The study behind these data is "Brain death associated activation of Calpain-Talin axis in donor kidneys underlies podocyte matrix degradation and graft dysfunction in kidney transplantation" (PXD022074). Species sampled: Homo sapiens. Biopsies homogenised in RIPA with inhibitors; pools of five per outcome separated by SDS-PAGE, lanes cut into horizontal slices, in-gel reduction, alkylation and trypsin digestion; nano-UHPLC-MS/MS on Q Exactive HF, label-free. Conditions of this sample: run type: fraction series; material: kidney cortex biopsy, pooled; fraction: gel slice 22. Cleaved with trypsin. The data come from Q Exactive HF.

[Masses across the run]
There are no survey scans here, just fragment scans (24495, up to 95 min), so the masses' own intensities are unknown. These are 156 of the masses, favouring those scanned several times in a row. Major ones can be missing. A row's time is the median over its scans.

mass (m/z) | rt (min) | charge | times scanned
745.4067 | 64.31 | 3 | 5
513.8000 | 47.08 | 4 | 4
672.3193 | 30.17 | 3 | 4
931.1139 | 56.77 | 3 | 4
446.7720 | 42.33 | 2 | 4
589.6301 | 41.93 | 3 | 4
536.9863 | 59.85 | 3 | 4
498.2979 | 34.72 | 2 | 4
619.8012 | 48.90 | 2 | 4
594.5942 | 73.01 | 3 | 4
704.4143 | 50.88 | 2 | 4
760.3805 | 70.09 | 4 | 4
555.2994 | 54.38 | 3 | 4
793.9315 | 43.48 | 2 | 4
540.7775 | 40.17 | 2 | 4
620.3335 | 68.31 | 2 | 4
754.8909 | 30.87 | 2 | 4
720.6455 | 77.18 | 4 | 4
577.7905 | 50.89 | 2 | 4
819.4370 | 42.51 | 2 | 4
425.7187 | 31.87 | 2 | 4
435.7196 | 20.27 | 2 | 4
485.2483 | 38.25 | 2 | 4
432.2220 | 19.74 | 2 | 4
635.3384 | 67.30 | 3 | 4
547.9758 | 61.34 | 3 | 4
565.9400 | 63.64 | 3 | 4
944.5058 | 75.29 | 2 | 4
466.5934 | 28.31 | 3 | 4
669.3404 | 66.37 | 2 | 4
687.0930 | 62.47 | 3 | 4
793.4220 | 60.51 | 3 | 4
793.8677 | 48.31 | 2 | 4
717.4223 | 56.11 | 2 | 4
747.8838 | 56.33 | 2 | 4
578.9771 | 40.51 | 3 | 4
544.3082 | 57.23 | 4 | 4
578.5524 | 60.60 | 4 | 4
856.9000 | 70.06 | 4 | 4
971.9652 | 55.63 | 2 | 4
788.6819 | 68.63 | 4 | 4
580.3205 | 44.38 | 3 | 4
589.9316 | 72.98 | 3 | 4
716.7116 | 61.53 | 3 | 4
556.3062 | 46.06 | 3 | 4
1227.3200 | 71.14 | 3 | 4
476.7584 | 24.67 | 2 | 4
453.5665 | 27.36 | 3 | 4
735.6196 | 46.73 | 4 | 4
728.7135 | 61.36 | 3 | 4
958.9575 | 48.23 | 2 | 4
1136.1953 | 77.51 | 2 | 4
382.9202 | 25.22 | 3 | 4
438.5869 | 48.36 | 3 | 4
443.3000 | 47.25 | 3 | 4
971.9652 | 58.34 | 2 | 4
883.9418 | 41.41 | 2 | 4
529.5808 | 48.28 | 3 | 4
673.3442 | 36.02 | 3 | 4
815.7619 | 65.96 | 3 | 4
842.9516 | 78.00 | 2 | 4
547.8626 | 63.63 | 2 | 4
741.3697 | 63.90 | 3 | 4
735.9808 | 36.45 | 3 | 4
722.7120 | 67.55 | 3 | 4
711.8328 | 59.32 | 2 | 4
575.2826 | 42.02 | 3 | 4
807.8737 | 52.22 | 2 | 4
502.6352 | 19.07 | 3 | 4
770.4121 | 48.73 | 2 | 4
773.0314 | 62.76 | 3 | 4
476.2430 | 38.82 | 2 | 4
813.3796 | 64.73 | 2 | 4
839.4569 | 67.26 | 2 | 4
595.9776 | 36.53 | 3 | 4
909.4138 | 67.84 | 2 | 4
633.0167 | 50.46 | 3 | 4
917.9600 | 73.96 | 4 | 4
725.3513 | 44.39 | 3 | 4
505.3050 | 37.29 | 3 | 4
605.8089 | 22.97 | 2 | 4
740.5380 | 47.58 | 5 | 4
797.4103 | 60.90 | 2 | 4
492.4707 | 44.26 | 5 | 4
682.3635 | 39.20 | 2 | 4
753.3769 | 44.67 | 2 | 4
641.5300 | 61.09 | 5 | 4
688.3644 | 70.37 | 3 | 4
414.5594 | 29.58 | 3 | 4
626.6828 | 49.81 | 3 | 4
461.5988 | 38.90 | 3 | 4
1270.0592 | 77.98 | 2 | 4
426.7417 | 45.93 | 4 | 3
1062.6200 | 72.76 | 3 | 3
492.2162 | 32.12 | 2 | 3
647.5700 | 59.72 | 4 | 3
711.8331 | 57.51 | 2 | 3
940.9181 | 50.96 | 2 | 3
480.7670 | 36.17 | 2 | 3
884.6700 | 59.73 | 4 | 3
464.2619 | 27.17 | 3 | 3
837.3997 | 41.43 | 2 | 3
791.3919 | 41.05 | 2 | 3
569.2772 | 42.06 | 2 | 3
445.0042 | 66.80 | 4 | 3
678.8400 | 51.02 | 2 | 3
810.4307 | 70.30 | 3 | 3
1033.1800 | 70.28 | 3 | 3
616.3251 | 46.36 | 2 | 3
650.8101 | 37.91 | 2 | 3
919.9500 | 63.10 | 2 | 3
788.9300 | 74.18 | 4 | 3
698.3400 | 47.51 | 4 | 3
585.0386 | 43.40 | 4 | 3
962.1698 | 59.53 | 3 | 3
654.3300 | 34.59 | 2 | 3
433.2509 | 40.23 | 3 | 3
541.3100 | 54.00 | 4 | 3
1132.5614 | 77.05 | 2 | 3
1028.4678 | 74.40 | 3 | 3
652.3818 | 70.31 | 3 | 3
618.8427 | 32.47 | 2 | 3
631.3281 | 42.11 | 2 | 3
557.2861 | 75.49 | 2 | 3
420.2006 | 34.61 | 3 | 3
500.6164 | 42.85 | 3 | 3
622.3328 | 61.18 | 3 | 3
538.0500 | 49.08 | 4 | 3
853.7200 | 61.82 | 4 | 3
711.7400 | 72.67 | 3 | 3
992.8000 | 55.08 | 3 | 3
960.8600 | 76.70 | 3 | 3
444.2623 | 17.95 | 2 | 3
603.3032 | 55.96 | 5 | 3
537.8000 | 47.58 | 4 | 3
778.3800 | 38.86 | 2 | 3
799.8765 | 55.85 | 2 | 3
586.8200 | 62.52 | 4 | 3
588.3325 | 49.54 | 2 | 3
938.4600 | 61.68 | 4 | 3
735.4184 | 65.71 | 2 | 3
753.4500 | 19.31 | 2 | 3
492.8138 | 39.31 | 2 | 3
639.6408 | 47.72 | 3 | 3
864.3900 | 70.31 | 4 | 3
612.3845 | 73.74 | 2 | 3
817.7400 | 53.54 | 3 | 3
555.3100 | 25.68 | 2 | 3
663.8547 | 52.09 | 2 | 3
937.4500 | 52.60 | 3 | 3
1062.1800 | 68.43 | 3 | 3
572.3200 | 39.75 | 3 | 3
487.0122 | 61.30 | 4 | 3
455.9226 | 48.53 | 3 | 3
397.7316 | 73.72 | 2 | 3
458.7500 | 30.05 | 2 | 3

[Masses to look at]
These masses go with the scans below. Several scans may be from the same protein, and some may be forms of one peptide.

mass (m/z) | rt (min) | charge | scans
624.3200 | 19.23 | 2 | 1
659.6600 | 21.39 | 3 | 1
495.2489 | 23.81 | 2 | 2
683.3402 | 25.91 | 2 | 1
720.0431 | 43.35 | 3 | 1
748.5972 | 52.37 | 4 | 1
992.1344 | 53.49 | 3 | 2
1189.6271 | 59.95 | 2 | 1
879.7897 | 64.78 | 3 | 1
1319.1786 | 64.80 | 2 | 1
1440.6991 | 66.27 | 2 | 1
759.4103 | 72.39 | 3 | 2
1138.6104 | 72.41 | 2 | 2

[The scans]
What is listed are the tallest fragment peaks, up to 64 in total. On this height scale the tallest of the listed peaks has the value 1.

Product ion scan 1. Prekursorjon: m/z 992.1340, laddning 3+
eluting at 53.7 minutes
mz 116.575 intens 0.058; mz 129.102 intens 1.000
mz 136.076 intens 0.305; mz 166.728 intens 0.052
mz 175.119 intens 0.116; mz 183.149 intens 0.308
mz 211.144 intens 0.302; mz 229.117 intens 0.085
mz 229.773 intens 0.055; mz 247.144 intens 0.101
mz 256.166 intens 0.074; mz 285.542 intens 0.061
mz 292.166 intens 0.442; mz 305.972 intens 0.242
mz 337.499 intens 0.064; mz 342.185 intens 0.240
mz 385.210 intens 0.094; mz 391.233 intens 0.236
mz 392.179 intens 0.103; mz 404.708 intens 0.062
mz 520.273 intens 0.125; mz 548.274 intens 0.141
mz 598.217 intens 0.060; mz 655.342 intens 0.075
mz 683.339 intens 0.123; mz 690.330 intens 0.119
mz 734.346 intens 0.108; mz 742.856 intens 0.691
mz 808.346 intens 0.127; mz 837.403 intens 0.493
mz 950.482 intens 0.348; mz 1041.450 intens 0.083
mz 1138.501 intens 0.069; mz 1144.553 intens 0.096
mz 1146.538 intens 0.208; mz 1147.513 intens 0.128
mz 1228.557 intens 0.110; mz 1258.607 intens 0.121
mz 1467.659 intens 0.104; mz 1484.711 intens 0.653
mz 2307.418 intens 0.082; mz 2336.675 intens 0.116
Fragment annotation: 175.12 [y1+ +R], 690.33 [y5+], 837.40 [y6+ +F], 950.48 [y7+ +I], 1144.55 [y9+ +GH], 1258.61 [y10+ +N], 1484.71 [y12+ +PE], 742.86 [y12++], 1041.45 [y17++], 1146.54 [y19++ +PI], 292.17 [b2+ +YK], 391.23 [b3+ +V], 520.27 [b4+ +E], 683.34 [b5+ +Y], 1467.66 [y12-NH3+], 734.35 [y12-NH3++], 655.34 [a5+], 183.15 [internal-PI-CO], 211.14 [internal-PI], 229.12 [internal-VE], 342.19 [internal-PIM], 392.18 [internal-VEY], 136.08 [Imm-Y]
Leading candidate: YKVEYPIMYSTDPENGHIFNC(cam)IQR
Est. probability: 0.99

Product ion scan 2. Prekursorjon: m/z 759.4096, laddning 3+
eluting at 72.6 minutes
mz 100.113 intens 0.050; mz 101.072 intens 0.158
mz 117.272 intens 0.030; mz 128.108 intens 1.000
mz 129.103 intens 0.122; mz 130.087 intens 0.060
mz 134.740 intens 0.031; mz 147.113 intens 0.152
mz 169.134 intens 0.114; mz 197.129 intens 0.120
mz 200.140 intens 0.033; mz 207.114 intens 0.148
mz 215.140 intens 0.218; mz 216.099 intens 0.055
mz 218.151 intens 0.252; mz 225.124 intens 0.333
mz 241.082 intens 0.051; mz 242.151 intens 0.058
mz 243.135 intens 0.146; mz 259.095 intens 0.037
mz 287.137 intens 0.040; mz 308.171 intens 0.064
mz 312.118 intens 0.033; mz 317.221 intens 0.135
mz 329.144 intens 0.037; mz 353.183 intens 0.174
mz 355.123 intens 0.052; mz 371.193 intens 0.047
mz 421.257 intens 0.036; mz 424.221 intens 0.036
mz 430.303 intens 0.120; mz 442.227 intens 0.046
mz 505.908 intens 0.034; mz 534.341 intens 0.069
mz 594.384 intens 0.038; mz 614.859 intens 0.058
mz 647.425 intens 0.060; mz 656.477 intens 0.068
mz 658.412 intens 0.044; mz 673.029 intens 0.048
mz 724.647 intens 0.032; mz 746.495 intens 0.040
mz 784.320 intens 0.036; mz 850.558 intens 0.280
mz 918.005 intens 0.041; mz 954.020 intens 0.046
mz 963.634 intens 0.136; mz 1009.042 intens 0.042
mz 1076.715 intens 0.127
Fragment annotation: 147.11 [y1+ +K], 218.15 [y2+ +A], 317.22 [y3+ +V], 430.30 [y4+ +L], 656.48 [y6+ +LL], 850.56 [y8+ +GH], 963.63 [y9+ +L], 1076.72 [y10+ +L], 918.01 [y16++], 243.14 [b2+ +(ac)-IS], 371.19 [b3+ +Q], 442.23 [b4+ +A], 129.10 [y1-H2O+], 130.09 [y1-NH3+], 200.14 [y2-H2O+], 594.38 [y11-NH3++], 658.41 [y12-NH3++], 1009.04 [y18-NH3++], 225.12 [b2-H2O+], 353.18 [b3-H2O+], 424.22 [b4-H2O+], 128.11 [a1+], 215.14 [a2+], 216.10 [internal-SQ], 241.08 [internal-EE-H2O], 242.15 [internal-QL], 259.10 [internal-EE], 287.14 [internal-SQA], 308.17 [internal-LGH], 421.26 [internal-LLGH], 101.07 [Imm-Q]
Leading candidate: (ac)-ISQAEEEDQQLLGHLLLVAK
Est. probability: 0.90

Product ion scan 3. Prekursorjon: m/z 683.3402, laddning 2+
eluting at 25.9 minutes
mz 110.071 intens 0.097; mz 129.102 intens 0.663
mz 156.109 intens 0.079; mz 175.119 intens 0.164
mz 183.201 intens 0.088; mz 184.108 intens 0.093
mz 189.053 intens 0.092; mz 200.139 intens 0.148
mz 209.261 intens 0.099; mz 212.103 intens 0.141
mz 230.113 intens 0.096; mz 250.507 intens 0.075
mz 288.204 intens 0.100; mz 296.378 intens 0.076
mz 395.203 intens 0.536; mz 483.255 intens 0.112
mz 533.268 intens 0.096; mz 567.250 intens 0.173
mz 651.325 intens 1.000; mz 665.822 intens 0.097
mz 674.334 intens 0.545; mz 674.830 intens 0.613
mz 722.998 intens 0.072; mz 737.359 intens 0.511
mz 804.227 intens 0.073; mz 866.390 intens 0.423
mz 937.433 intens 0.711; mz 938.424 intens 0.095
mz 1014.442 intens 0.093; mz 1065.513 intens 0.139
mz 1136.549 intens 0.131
Fragment annotation: 175.12 [y1+ +R], 395.20 [y3+ +GY], 567.25 [y5+ +GD], 737.36 [y7+ +GL], 866.39 [y8+ +E], 937.43 [y9+ +A], 1065.51 [y10+ +K], 533.27 [y10++], 1136.55 [y11+ +A], 230.11 [b2+ +QT], 212.10 [b2-H2O+], 483.26 [b5-NH3+], 674.33 [prec-H2O++], 674.83 [prec-NH3++], 200.14 [internal-AK]
Leading candidate: QTAKAEGLGDGYR
Est. probability: 0.99

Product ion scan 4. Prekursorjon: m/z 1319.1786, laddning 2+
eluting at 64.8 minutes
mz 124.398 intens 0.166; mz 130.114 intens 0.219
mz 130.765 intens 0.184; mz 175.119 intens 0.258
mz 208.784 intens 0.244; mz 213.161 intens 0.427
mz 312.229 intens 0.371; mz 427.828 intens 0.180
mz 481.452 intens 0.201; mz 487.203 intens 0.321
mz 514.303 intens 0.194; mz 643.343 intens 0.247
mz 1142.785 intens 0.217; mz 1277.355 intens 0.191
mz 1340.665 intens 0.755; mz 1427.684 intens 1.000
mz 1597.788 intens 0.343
Fragment annotation: 175.12 [y1+ +R], 514.30 [y4+ +LPE], 643.34 [y5+ +E], 1340.67 [y11+], 1427.68 [y12+ +S], 1597.79 [y14+ +GI], 213.16 [b2+ +LV], 312.23 [b3+ +V], 487.20 [internal-LDEE]
Leading candidate: LVVLDEELEGISPDELKDELPER
Est. probability: 0.90

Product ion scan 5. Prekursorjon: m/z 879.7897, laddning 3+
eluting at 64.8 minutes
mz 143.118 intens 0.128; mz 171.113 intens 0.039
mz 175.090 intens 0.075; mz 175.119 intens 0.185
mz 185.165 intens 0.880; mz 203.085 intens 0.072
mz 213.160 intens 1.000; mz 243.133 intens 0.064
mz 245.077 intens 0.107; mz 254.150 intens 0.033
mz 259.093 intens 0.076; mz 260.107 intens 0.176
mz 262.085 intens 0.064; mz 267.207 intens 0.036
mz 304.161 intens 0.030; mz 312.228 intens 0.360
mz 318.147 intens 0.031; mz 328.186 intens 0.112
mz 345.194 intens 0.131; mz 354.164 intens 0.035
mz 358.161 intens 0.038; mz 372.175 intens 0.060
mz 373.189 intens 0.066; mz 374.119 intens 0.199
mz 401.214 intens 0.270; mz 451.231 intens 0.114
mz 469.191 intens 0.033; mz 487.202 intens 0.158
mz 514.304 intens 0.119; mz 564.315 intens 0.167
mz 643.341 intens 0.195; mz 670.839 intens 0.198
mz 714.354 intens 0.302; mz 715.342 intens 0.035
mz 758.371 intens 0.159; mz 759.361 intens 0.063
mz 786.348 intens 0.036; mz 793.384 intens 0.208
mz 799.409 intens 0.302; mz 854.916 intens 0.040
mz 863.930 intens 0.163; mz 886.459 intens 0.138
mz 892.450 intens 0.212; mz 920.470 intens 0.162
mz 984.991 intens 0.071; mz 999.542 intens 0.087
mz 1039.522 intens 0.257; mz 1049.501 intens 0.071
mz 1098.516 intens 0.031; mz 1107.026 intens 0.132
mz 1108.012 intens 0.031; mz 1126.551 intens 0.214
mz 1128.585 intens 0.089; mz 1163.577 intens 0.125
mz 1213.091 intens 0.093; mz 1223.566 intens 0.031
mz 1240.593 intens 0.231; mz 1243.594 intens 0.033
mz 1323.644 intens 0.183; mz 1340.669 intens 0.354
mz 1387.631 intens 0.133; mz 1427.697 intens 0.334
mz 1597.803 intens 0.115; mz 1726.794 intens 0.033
The same neutral mass as scan 4, at another charge and at about the same time. Recurring here: that scan's b2+, b3+, y1+, y4+, y5+, y11+, y12+ and y14+.
Fragment annotation: 175.12 [y1+ +R], 304.16 [y2+ +E], 401.21 [y3+ +P], 514.30 [y4+ +L], 643.34 [y5+ +E], 758.37 [y6+ +D], 886.46 [y7+ +K], 999.54 [y8+ +L], 1128.59 [y9+ +E], 1340.67 [y11+ +PD], 670.84 [y11++], 1427.70 [y12+ +S], 714.35 [y12++], 1597.80 [y14+ +GI], 799.41 [y14++], 863.93 [y15++ +E], 920.47 [y16++ +L], 984.99 [y17++ +E], 1049.50 [y18++ +E], 1107.03 [y19++ +D], 1163.58 [y20++ +L], 1213.09 [y21++ +V], 213.16 [b2+ +LV], 312.23 [b3+ +V], 1323.64 [y11-NH3+], 854.92 [y15-H2O++], 1098.52 [y19-NH3++], 185.17 [a2+], 143.12 [internal-GI-CO], 171.11 [internal-GI], 243.13 [internal-EL], 245.08 [internal-DE], 259.09 [internal-EE], 328.19 [internal-VLD], 354.16 [internal-EEL-H2O], 358.16 [internal-LDE], 372.18 [internal-EEL], 374.12 [internal-DEE], 487.20 [internal-LDEE]
Leading candidate: LVVLDEELEGISPDELKDELPER
Est. probability: 0.99

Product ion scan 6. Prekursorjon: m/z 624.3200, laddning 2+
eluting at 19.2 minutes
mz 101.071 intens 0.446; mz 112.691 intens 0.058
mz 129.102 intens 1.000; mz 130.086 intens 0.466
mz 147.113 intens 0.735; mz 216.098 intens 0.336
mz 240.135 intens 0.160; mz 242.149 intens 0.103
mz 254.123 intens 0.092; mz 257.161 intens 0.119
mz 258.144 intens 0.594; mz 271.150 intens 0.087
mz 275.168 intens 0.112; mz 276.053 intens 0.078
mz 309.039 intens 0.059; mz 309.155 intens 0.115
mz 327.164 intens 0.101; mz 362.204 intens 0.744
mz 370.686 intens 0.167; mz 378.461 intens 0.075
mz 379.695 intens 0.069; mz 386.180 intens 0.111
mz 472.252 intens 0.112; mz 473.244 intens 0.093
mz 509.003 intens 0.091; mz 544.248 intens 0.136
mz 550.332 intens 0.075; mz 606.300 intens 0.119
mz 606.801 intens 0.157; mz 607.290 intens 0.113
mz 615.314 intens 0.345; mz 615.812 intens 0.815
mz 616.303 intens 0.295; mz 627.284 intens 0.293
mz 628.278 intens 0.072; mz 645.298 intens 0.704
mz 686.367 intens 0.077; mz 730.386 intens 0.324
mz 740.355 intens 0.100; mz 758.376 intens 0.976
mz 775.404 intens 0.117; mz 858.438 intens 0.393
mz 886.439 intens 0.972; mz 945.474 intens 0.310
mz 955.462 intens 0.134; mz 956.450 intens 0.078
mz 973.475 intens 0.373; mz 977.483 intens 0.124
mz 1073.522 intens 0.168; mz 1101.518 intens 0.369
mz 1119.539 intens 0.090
Fragment annotation: 147.11 [y1+ +K], 275.17 [y2+ +Q], 362.20 [y3+ +S], 977.48 [y9+], 271.15 [b2+ +NR], 386.18 [b3+ +D], 544.25 [b5+ +AS], 645.30 [b6+ +T], 758.38 [b7+ +L], 379.70 [b7++], 886.44 [b8+ +Q], 973.48 [b9+ +S], 1101.52 [b10+ +Q], 129.10 [y1-H2O+], 130.09 [y1-NH3+], 257.16 [y2-H2O+], 258.14 [y2-NH3+], 472.25 [y4-H2O+], 473.24 [y4-NH3+], 254.12 [b2-NH3+], 627.28 [b6-H2O+], 628.28 [b6-NH3+], 740.36 [b7-H2O+], 370.69 [b7-H2O++], 955.46 [b9-H2O+], 956.45 [b9-NH3+], 730.39 [a7+], 858.44 [a8+], 945.47 [a9+], 615.31 [prec-H2O++], 615.81 [prec-NH3++], 216.10 [internal-QS], 242.15 [internal-LQ], 101.07 [Imm-Q]
Leading candidate: NRDASTLQSQK
Est. probability: 0.99

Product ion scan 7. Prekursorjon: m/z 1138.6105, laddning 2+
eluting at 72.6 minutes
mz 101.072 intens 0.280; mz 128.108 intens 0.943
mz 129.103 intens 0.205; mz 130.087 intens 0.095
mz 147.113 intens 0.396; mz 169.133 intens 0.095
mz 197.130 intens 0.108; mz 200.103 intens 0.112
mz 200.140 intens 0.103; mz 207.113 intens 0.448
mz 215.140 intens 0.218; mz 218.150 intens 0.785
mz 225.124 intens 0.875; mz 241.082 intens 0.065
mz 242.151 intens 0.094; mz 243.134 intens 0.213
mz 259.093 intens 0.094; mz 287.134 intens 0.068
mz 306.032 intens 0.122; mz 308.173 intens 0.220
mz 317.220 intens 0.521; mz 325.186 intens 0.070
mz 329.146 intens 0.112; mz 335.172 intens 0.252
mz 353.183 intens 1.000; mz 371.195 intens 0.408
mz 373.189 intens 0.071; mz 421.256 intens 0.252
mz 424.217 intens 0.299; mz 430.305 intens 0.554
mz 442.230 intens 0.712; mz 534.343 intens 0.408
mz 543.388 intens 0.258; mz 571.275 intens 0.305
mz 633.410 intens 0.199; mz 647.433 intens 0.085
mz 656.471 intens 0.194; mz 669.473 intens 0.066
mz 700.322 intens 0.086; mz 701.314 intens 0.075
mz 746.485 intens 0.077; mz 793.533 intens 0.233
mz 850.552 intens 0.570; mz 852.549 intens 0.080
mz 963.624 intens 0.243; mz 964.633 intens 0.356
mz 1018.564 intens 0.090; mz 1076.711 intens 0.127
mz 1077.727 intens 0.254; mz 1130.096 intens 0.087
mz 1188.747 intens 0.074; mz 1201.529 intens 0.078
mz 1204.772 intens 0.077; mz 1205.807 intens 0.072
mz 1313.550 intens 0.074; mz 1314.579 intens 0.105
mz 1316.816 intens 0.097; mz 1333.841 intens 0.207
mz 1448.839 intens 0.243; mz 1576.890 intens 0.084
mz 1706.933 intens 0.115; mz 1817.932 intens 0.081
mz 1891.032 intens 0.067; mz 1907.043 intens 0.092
Same neutral mass as scan 2, in a different charge state and at about the same time. The peaks in common include scan 2's y1+, y2+, y3+, y4+, y6+, y8+, y9+ and y10+.
Fragment annotation: 147.11 [y1+ +K], 218.15 [y2+ +A], 317.22 [y3+ +V], 430.31 [y4+ +L], 543.39 [y5+ +L], 656.47 [y6+ +L], 793.53 [y7+ +H], 850.55 [y8+ +G], 963.62 [y9+ +L], 1076.71 [y10+ +L], 1204.77 [y11+ +Q], 1576.89 [y14+ +EDQ], 243.13 [b2+ +(ac)-IS], 371.20 [b3+ +Q], 442.23 [b4+ +A], 571.28 [b5+ +E], 700.32 [b6+ +E], 129.10 [y1-H2O+], 130.09 [y1-NH3+], 200.14 [y2-H2O+], 225.12 [b2-H2O+], 353.18 [b3-H2O+], 424.22 [b4-H2O+], 128.11 [a1+], 215.14 [a2+], 1130.10 [prec-NH3++], 200.10 [internal-QA], 241.08 [internal-EE-H2O], 242.15 [internal-QL], 259.09 [internal-EE], 287.13 [internal-SQA], 308.17 [internal-LGH], 329.15 [internal-QAE], 421.26 [internal-LLGH], 101.07 [Imm-Q]
Leading candidate: (ac)-ISQAEEEDQQLLGHLLLVAK
Est. probability: 0.90

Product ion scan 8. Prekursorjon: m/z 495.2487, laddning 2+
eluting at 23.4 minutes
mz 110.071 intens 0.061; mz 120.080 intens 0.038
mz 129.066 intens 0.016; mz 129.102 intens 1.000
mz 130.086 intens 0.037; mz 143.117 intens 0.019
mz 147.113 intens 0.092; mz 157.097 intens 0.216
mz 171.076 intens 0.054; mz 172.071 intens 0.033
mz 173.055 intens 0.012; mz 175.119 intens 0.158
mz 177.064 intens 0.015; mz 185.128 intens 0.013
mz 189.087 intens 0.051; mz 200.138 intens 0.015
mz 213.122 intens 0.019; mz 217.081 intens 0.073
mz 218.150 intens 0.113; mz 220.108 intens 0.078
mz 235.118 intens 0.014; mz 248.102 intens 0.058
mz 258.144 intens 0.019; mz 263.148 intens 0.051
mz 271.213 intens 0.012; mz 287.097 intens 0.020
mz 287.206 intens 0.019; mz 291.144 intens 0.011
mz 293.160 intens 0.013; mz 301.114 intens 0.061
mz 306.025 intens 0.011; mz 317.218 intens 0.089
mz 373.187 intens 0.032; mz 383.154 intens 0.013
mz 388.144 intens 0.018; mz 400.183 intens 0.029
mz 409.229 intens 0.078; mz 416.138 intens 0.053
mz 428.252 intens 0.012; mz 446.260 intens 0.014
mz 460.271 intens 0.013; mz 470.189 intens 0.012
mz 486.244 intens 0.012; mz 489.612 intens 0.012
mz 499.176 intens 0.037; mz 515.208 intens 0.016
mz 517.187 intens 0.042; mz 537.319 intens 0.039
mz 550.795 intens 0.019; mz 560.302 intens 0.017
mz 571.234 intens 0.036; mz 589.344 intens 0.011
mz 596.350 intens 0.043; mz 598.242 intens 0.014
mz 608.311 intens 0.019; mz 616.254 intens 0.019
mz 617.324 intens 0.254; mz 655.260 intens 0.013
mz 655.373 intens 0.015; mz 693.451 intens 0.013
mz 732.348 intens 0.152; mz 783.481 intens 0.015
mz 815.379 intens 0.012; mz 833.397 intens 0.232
Fragment annotation: 147.11 [y1+ +K], 218.15 [y2+ +A], 317.22 [y3+ +V], 446.26 [y4+ +E], 560.30 [y5+ +N], 617.32 [y6+ +G], 732.35 [y7+ +D], 833.40 [y8+ +T], 157.10 [b2+ +GV], 258.14 [b3+ +T], 130.09 [y1-NH3+], 200.14 [y2-H2O+], 428.25 [y4-H2O+], 129.10 [a2+], 486.24 [prec-H2O++], 172.07 [internal-GN], 173.06 [internal-DG], 189.09 [internal-TD-CO], 217.08 [internal-TD], 287.10 [internal-DGN], 301.11 [internal-GNE], 388.14 [internal-TDGN], 400.18 [internal-GNEV], 416.14 [internal-DGNE]
Leading candidate: GVTDGNEVAK
Est. probability: 0.99

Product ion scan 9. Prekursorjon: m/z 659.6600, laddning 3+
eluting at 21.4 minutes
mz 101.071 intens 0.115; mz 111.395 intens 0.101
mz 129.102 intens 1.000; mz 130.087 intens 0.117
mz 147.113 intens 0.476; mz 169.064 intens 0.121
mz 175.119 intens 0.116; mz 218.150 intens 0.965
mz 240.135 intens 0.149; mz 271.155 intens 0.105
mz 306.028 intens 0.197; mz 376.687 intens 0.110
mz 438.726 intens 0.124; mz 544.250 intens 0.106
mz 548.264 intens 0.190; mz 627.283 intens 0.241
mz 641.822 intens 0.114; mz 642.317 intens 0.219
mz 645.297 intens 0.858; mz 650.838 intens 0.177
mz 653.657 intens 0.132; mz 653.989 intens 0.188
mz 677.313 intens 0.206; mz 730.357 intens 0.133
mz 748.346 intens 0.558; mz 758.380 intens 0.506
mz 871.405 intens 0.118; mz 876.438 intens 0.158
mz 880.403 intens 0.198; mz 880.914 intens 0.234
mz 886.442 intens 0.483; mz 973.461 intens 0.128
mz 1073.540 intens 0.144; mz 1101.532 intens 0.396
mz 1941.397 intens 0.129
Against scan 6, this peptide measures about 729.33 Da heavier. The peaks in common include that scan's b2+, b5+, b6+, b7+, b8+, b9+, b10+ and y1+.
Fragment annotation: 147.11 [y1+ +K], 218.15 [y2+ +A], 548.26 [y6+], 677.31 [y7+ +E], 748.35 [y8+ +A], 876.44 [y9+ +K], 438.73 [y9++], 271.16 [b2+ +NR], 544.25 [b5+ +DAS], 645.30 [b6+ +T], 758.38 [b7+ +L], 886.44 [b8+ +Q], 973.46 [b9+ +S], 1101.53 [b10+ +Q], 650.84 [b12++ +KA], 129.10 [y1-H2O+], 130.09 [y1-NH3+], 627.28 [b6-H2O+], 642.32 [b12-NH3++], 871.41 [b17-H2O++], 1073.54 [a10+], 653.66 [prec-H2O+++], 653.99 [prec-NH3+++], 101.07 [Imm-Q]
Leading candidate: NRDASTLQSQKAEGTGDAK
Est. probability: 0.99

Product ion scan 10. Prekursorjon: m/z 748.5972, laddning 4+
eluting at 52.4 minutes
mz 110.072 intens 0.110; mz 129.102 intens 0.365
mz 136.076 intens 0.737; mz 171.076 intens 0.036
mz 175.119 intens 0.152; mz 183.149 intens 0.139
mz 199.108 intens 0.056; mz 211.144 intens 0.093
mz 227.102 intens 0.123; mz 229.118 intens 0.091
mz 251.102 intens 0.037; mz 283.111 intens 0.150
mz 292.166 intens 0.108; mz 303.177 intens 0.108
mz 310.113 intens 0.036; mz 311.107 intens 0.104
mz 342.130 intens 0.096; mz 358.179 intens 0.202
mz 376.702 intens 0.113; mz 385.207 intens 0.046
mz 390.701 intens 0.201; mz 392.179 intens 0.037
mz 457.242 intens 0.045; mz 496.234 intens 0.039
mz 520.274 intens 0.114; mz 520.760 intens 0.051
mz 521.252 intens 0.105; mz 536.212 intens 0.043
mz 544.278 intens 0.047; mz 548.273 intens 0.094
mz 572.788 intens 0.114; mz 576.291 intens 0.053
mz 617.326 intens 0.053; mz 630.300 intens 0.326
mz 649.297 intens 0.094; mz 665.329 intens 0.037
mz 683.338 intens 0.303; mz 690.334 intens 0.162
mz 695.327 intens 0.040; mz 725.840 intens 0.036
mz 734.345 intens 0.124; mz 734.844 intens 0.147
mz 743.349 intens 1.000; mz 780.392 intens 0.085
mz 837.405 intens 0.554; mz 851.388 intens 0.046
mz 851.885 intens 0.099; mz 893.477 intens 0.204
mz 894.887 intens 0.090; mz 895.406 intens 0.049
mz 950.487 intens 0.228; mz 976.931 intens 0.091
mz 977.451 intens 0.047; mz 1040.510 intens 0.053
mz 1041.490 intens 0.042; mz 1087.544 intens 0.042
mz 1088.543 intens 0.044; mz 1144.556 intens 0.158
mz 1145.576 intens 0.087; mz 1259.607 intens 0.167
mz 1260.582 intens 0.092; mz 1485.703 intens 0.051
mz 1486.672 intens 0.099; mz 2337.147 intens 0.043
Against scan 1, the neutral mass is about 16.98 Da heavier. Shared peaks include that scan's b2+, b4+, b5+, y1+, y5+, y6+, y7+ and y9+.
Fragment annotation: 175.12 [y1+ +R], 303.18 [y2+ +Q], 576.29 [y4+ +C(cam)I], 690.33 [y5+ +N], 837.41 [y6+ +F], 950.49 [y7+ +I], 1087.54 [y8+ +H], 544.28 [y8++], 1144.56 [y9+ +G], 572.79 [y9++], 1259.61 [y10+ +N(deam)], 630.30 [y10++], 1485.70 [y12+ +PE], 743.35 [y12++], 851.39 [y14++ +TD], 292.17 [b2+ +YK], 520.27 [b4+ +VE], 683.34 [b5+ +Y], 780.39 [b6+ +P], 390.70 [b6++], 893.48 [b7+ +I], 1040.51 [b8+ +M(ox)], 520.76 [b8++], 734.35 [y12-H2O++], 734.84 [y12-NH3++], 665.33 [b5-H2O+], 183.15 [internal-PI-CO], 199.11 [internal-PE-CO], 211.14 [internal-PI], 227.10 [internal-PE], 229.12 [internal-VE], 251.10 [internal-YS], 283.11 [internal-M(ox)Y-CO], 310.11 [internal-N(deam)GH], 311.11 [internal-M(ox)Y], 342.13 [internal-DPE], 358.18 [internal-PIM(ox)], 392.18 [internal-VEY], 536.21 [internal-PEN(deam)GH], 649.30 [internal-PEN(deam)GHI], 110.07 [Imm-H], 136.08 [Imm-Y], 1088.54 [y8+ 13C]
Leading candidate: YKVEYPIM(ox)YSTDPEN(deam)GHIFNC(cam)IQR
Est. probability: 0.98

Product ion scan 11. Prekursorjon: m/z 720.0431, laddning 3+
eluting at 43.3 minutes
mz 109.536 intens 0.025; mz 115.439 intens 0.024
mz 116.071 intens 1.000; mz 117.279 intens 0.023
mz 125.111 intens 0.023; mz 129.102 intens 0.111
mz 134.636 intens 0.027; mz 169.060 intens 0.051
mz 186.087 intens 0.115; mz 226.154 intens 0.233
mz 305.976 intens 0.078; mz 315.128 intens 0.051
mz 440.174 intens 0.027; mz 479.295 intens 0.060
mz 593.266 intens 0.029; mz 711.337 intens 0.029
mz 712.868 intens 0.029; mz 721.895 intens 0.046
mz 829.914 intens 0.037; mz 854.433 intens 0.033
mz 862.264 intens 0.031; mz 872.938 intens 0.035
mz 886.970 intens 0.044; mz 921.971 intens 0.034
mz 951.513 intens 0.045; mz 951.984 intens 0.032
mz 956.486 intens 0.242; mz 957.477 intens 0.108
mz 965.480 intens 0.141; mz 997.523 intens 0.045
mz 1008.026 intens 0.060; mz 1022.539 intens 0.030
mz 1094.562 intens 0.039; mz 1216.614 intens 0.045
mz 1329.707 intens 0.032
Fragment annotation: 116.07 [y1+ +P], 997.52 [y9+], 186.09 [b2+ +AN], 315.13 [b3+ +E], 829.91 [b16++], 921.97 [b18++ +IA], 965.48 [b19++ +S], 1329.71 [y13-H2O+], 169.06 [b2-NH3+], 956.49 [b19-H2O++], 226.15 [internal-PK], 479.30 [internal-PKPVG]
Leading candidate: ANESSPKPVGPPPERDIASLP
Est. probability: 0.90

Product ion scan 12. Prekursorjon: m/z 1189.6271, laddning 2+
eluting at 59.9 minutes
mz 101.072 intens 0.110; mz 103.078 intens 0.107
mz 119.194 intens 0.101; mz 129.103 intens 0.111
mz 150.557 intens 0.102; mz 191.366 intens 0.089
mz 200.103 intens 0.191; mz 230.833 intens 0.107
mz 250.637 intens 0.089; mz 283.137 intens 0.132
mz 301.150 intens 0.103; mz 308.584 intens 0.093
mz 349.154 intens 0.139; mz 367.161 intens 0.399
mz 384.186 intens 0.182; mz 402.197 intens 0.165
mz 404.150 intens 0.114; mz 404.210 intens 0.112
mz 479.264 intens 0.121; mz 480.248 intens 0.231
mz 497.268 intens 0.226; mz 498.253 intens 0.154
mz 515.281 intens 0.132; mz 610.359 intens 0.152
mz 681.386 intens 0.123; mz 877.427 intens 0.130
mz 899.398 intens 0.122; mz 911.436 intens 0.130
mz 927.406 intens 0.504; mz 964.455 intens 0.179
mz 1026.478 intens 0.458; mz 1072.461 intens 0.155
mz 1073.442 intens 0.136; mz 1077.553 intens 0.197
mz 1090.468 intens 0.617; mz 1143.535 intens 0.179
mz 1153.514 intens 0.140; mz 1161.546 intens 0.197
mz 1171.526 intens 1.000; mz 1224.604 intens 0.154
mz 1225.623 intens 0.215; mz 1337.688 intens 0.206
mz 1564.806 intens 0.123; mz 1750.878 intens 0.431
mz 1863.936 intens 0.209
Fragment annotation: 877.43 [y7+], 964.46 [y8+ +S], 1224.60 [y10+ +FL], 1337.69 [y11+ +I], 1564.81 [y13+ +NI], 1750.88 [y15+ +AD], 200.10 [b2+ +QA], 301.15 [b3+ +T], 402.20 [b4+ +T], 515.28 [b5+ +I], 283.14 [b3-H2O+], 384.19 [b4-H2O+], 497.27 [b5-H2O+], 498.25 [b5-NH3+], 610.36 [b6-H2O+], 681.39 [b7-H2O+], 911.44 [b9-NH3+], 101.07 [a1+]
Leading candidate: QATTIIADNIIFLSDQTKEKE
Est. probability: 0.99

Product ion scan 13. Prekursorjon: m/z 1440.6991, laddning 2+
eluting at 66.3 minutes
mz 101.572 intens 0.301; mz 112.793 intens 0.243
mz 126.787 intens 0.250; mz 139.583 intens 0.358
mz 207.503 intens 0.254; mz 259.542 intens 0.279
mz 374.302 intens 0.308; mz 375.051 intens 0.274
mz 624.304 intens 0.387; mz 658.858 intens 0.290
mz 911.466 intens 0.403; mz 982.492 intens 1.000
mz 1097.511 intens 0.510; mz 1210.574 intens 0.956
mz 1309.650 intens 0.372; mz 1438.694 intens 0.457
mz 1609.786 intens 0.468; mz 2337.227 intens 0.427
Fragment annotation: 624.30 [y5+], 911.47 [y8+ +SSL], 982.49 [y9+ +A], 1097.51 [y10+ +D], 1210.57 [y11+ +L], 1309.65 [y12+ +V], 1609.79 [y15+ +TAQ]
Leading candidate: VLSGQDDEEQGLTAQVLDASSLSFNTR
Est. probability: 0.60

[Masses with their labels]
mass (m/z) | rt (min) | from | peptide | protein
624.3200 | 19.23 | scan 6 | NRDASTLQSQK | HMGN4
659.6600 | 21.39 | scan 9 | NRDASTLQSQKAEGTGDAK | HMGN4
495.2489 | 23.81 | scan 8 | GVTDGNEVAK | HINT2
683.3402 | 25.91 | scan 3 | QTAKAEGLGDGYR | HINT2
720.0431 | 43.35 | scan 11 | ANESSPKPVGPPPERDIASLP | AIF1L
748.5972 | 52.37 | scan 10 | YKVEYPIM(ox)YSTDPEN(deam)GHIFNC(cam)IQR | MGST3
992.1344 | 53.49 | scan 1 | YKVEYPIMYSTDPENGHIFNC(cam)IQR | MGST3
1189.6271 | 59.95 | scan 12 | QATTIIADNIIFLSDQTKEKE | SSBP1
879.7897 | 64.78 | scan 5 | LVVLDEELEGISPDELKDELPER | GMFB
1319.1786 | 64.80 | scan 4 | LVVLDEELEGISPDELKDELPER | GMFB
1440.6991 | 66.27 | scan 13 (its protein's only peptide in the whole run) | VLSGQDDEEQGLTAQVLDASSLSFNTR (uncertain) | SFT2D1, if the peptide is right (rests on one peptide)
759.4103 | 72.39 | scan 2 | (ac)-ISQAEEEDQQLLGHLLLVAK | HINT2
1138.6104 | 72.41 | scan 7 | (ac)-ISQAEEEDQQLLGHLLLVAK | HINT2

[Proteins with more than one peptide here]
- Scans 2, 3, 7 and 8: 3 peptides of Adenosine 5'-monophosphoramidase HINT2 (HINT2, Q9BX68). These scans cover residues 33-42 and 100-132 of its 163 residues.
- Scans 6 and 9: 2 peptides of High mobility group nucleosome-binding domain-containing protein 4 (HMGN4, O00479). These scans cover residues 72-90 of its 90 residues.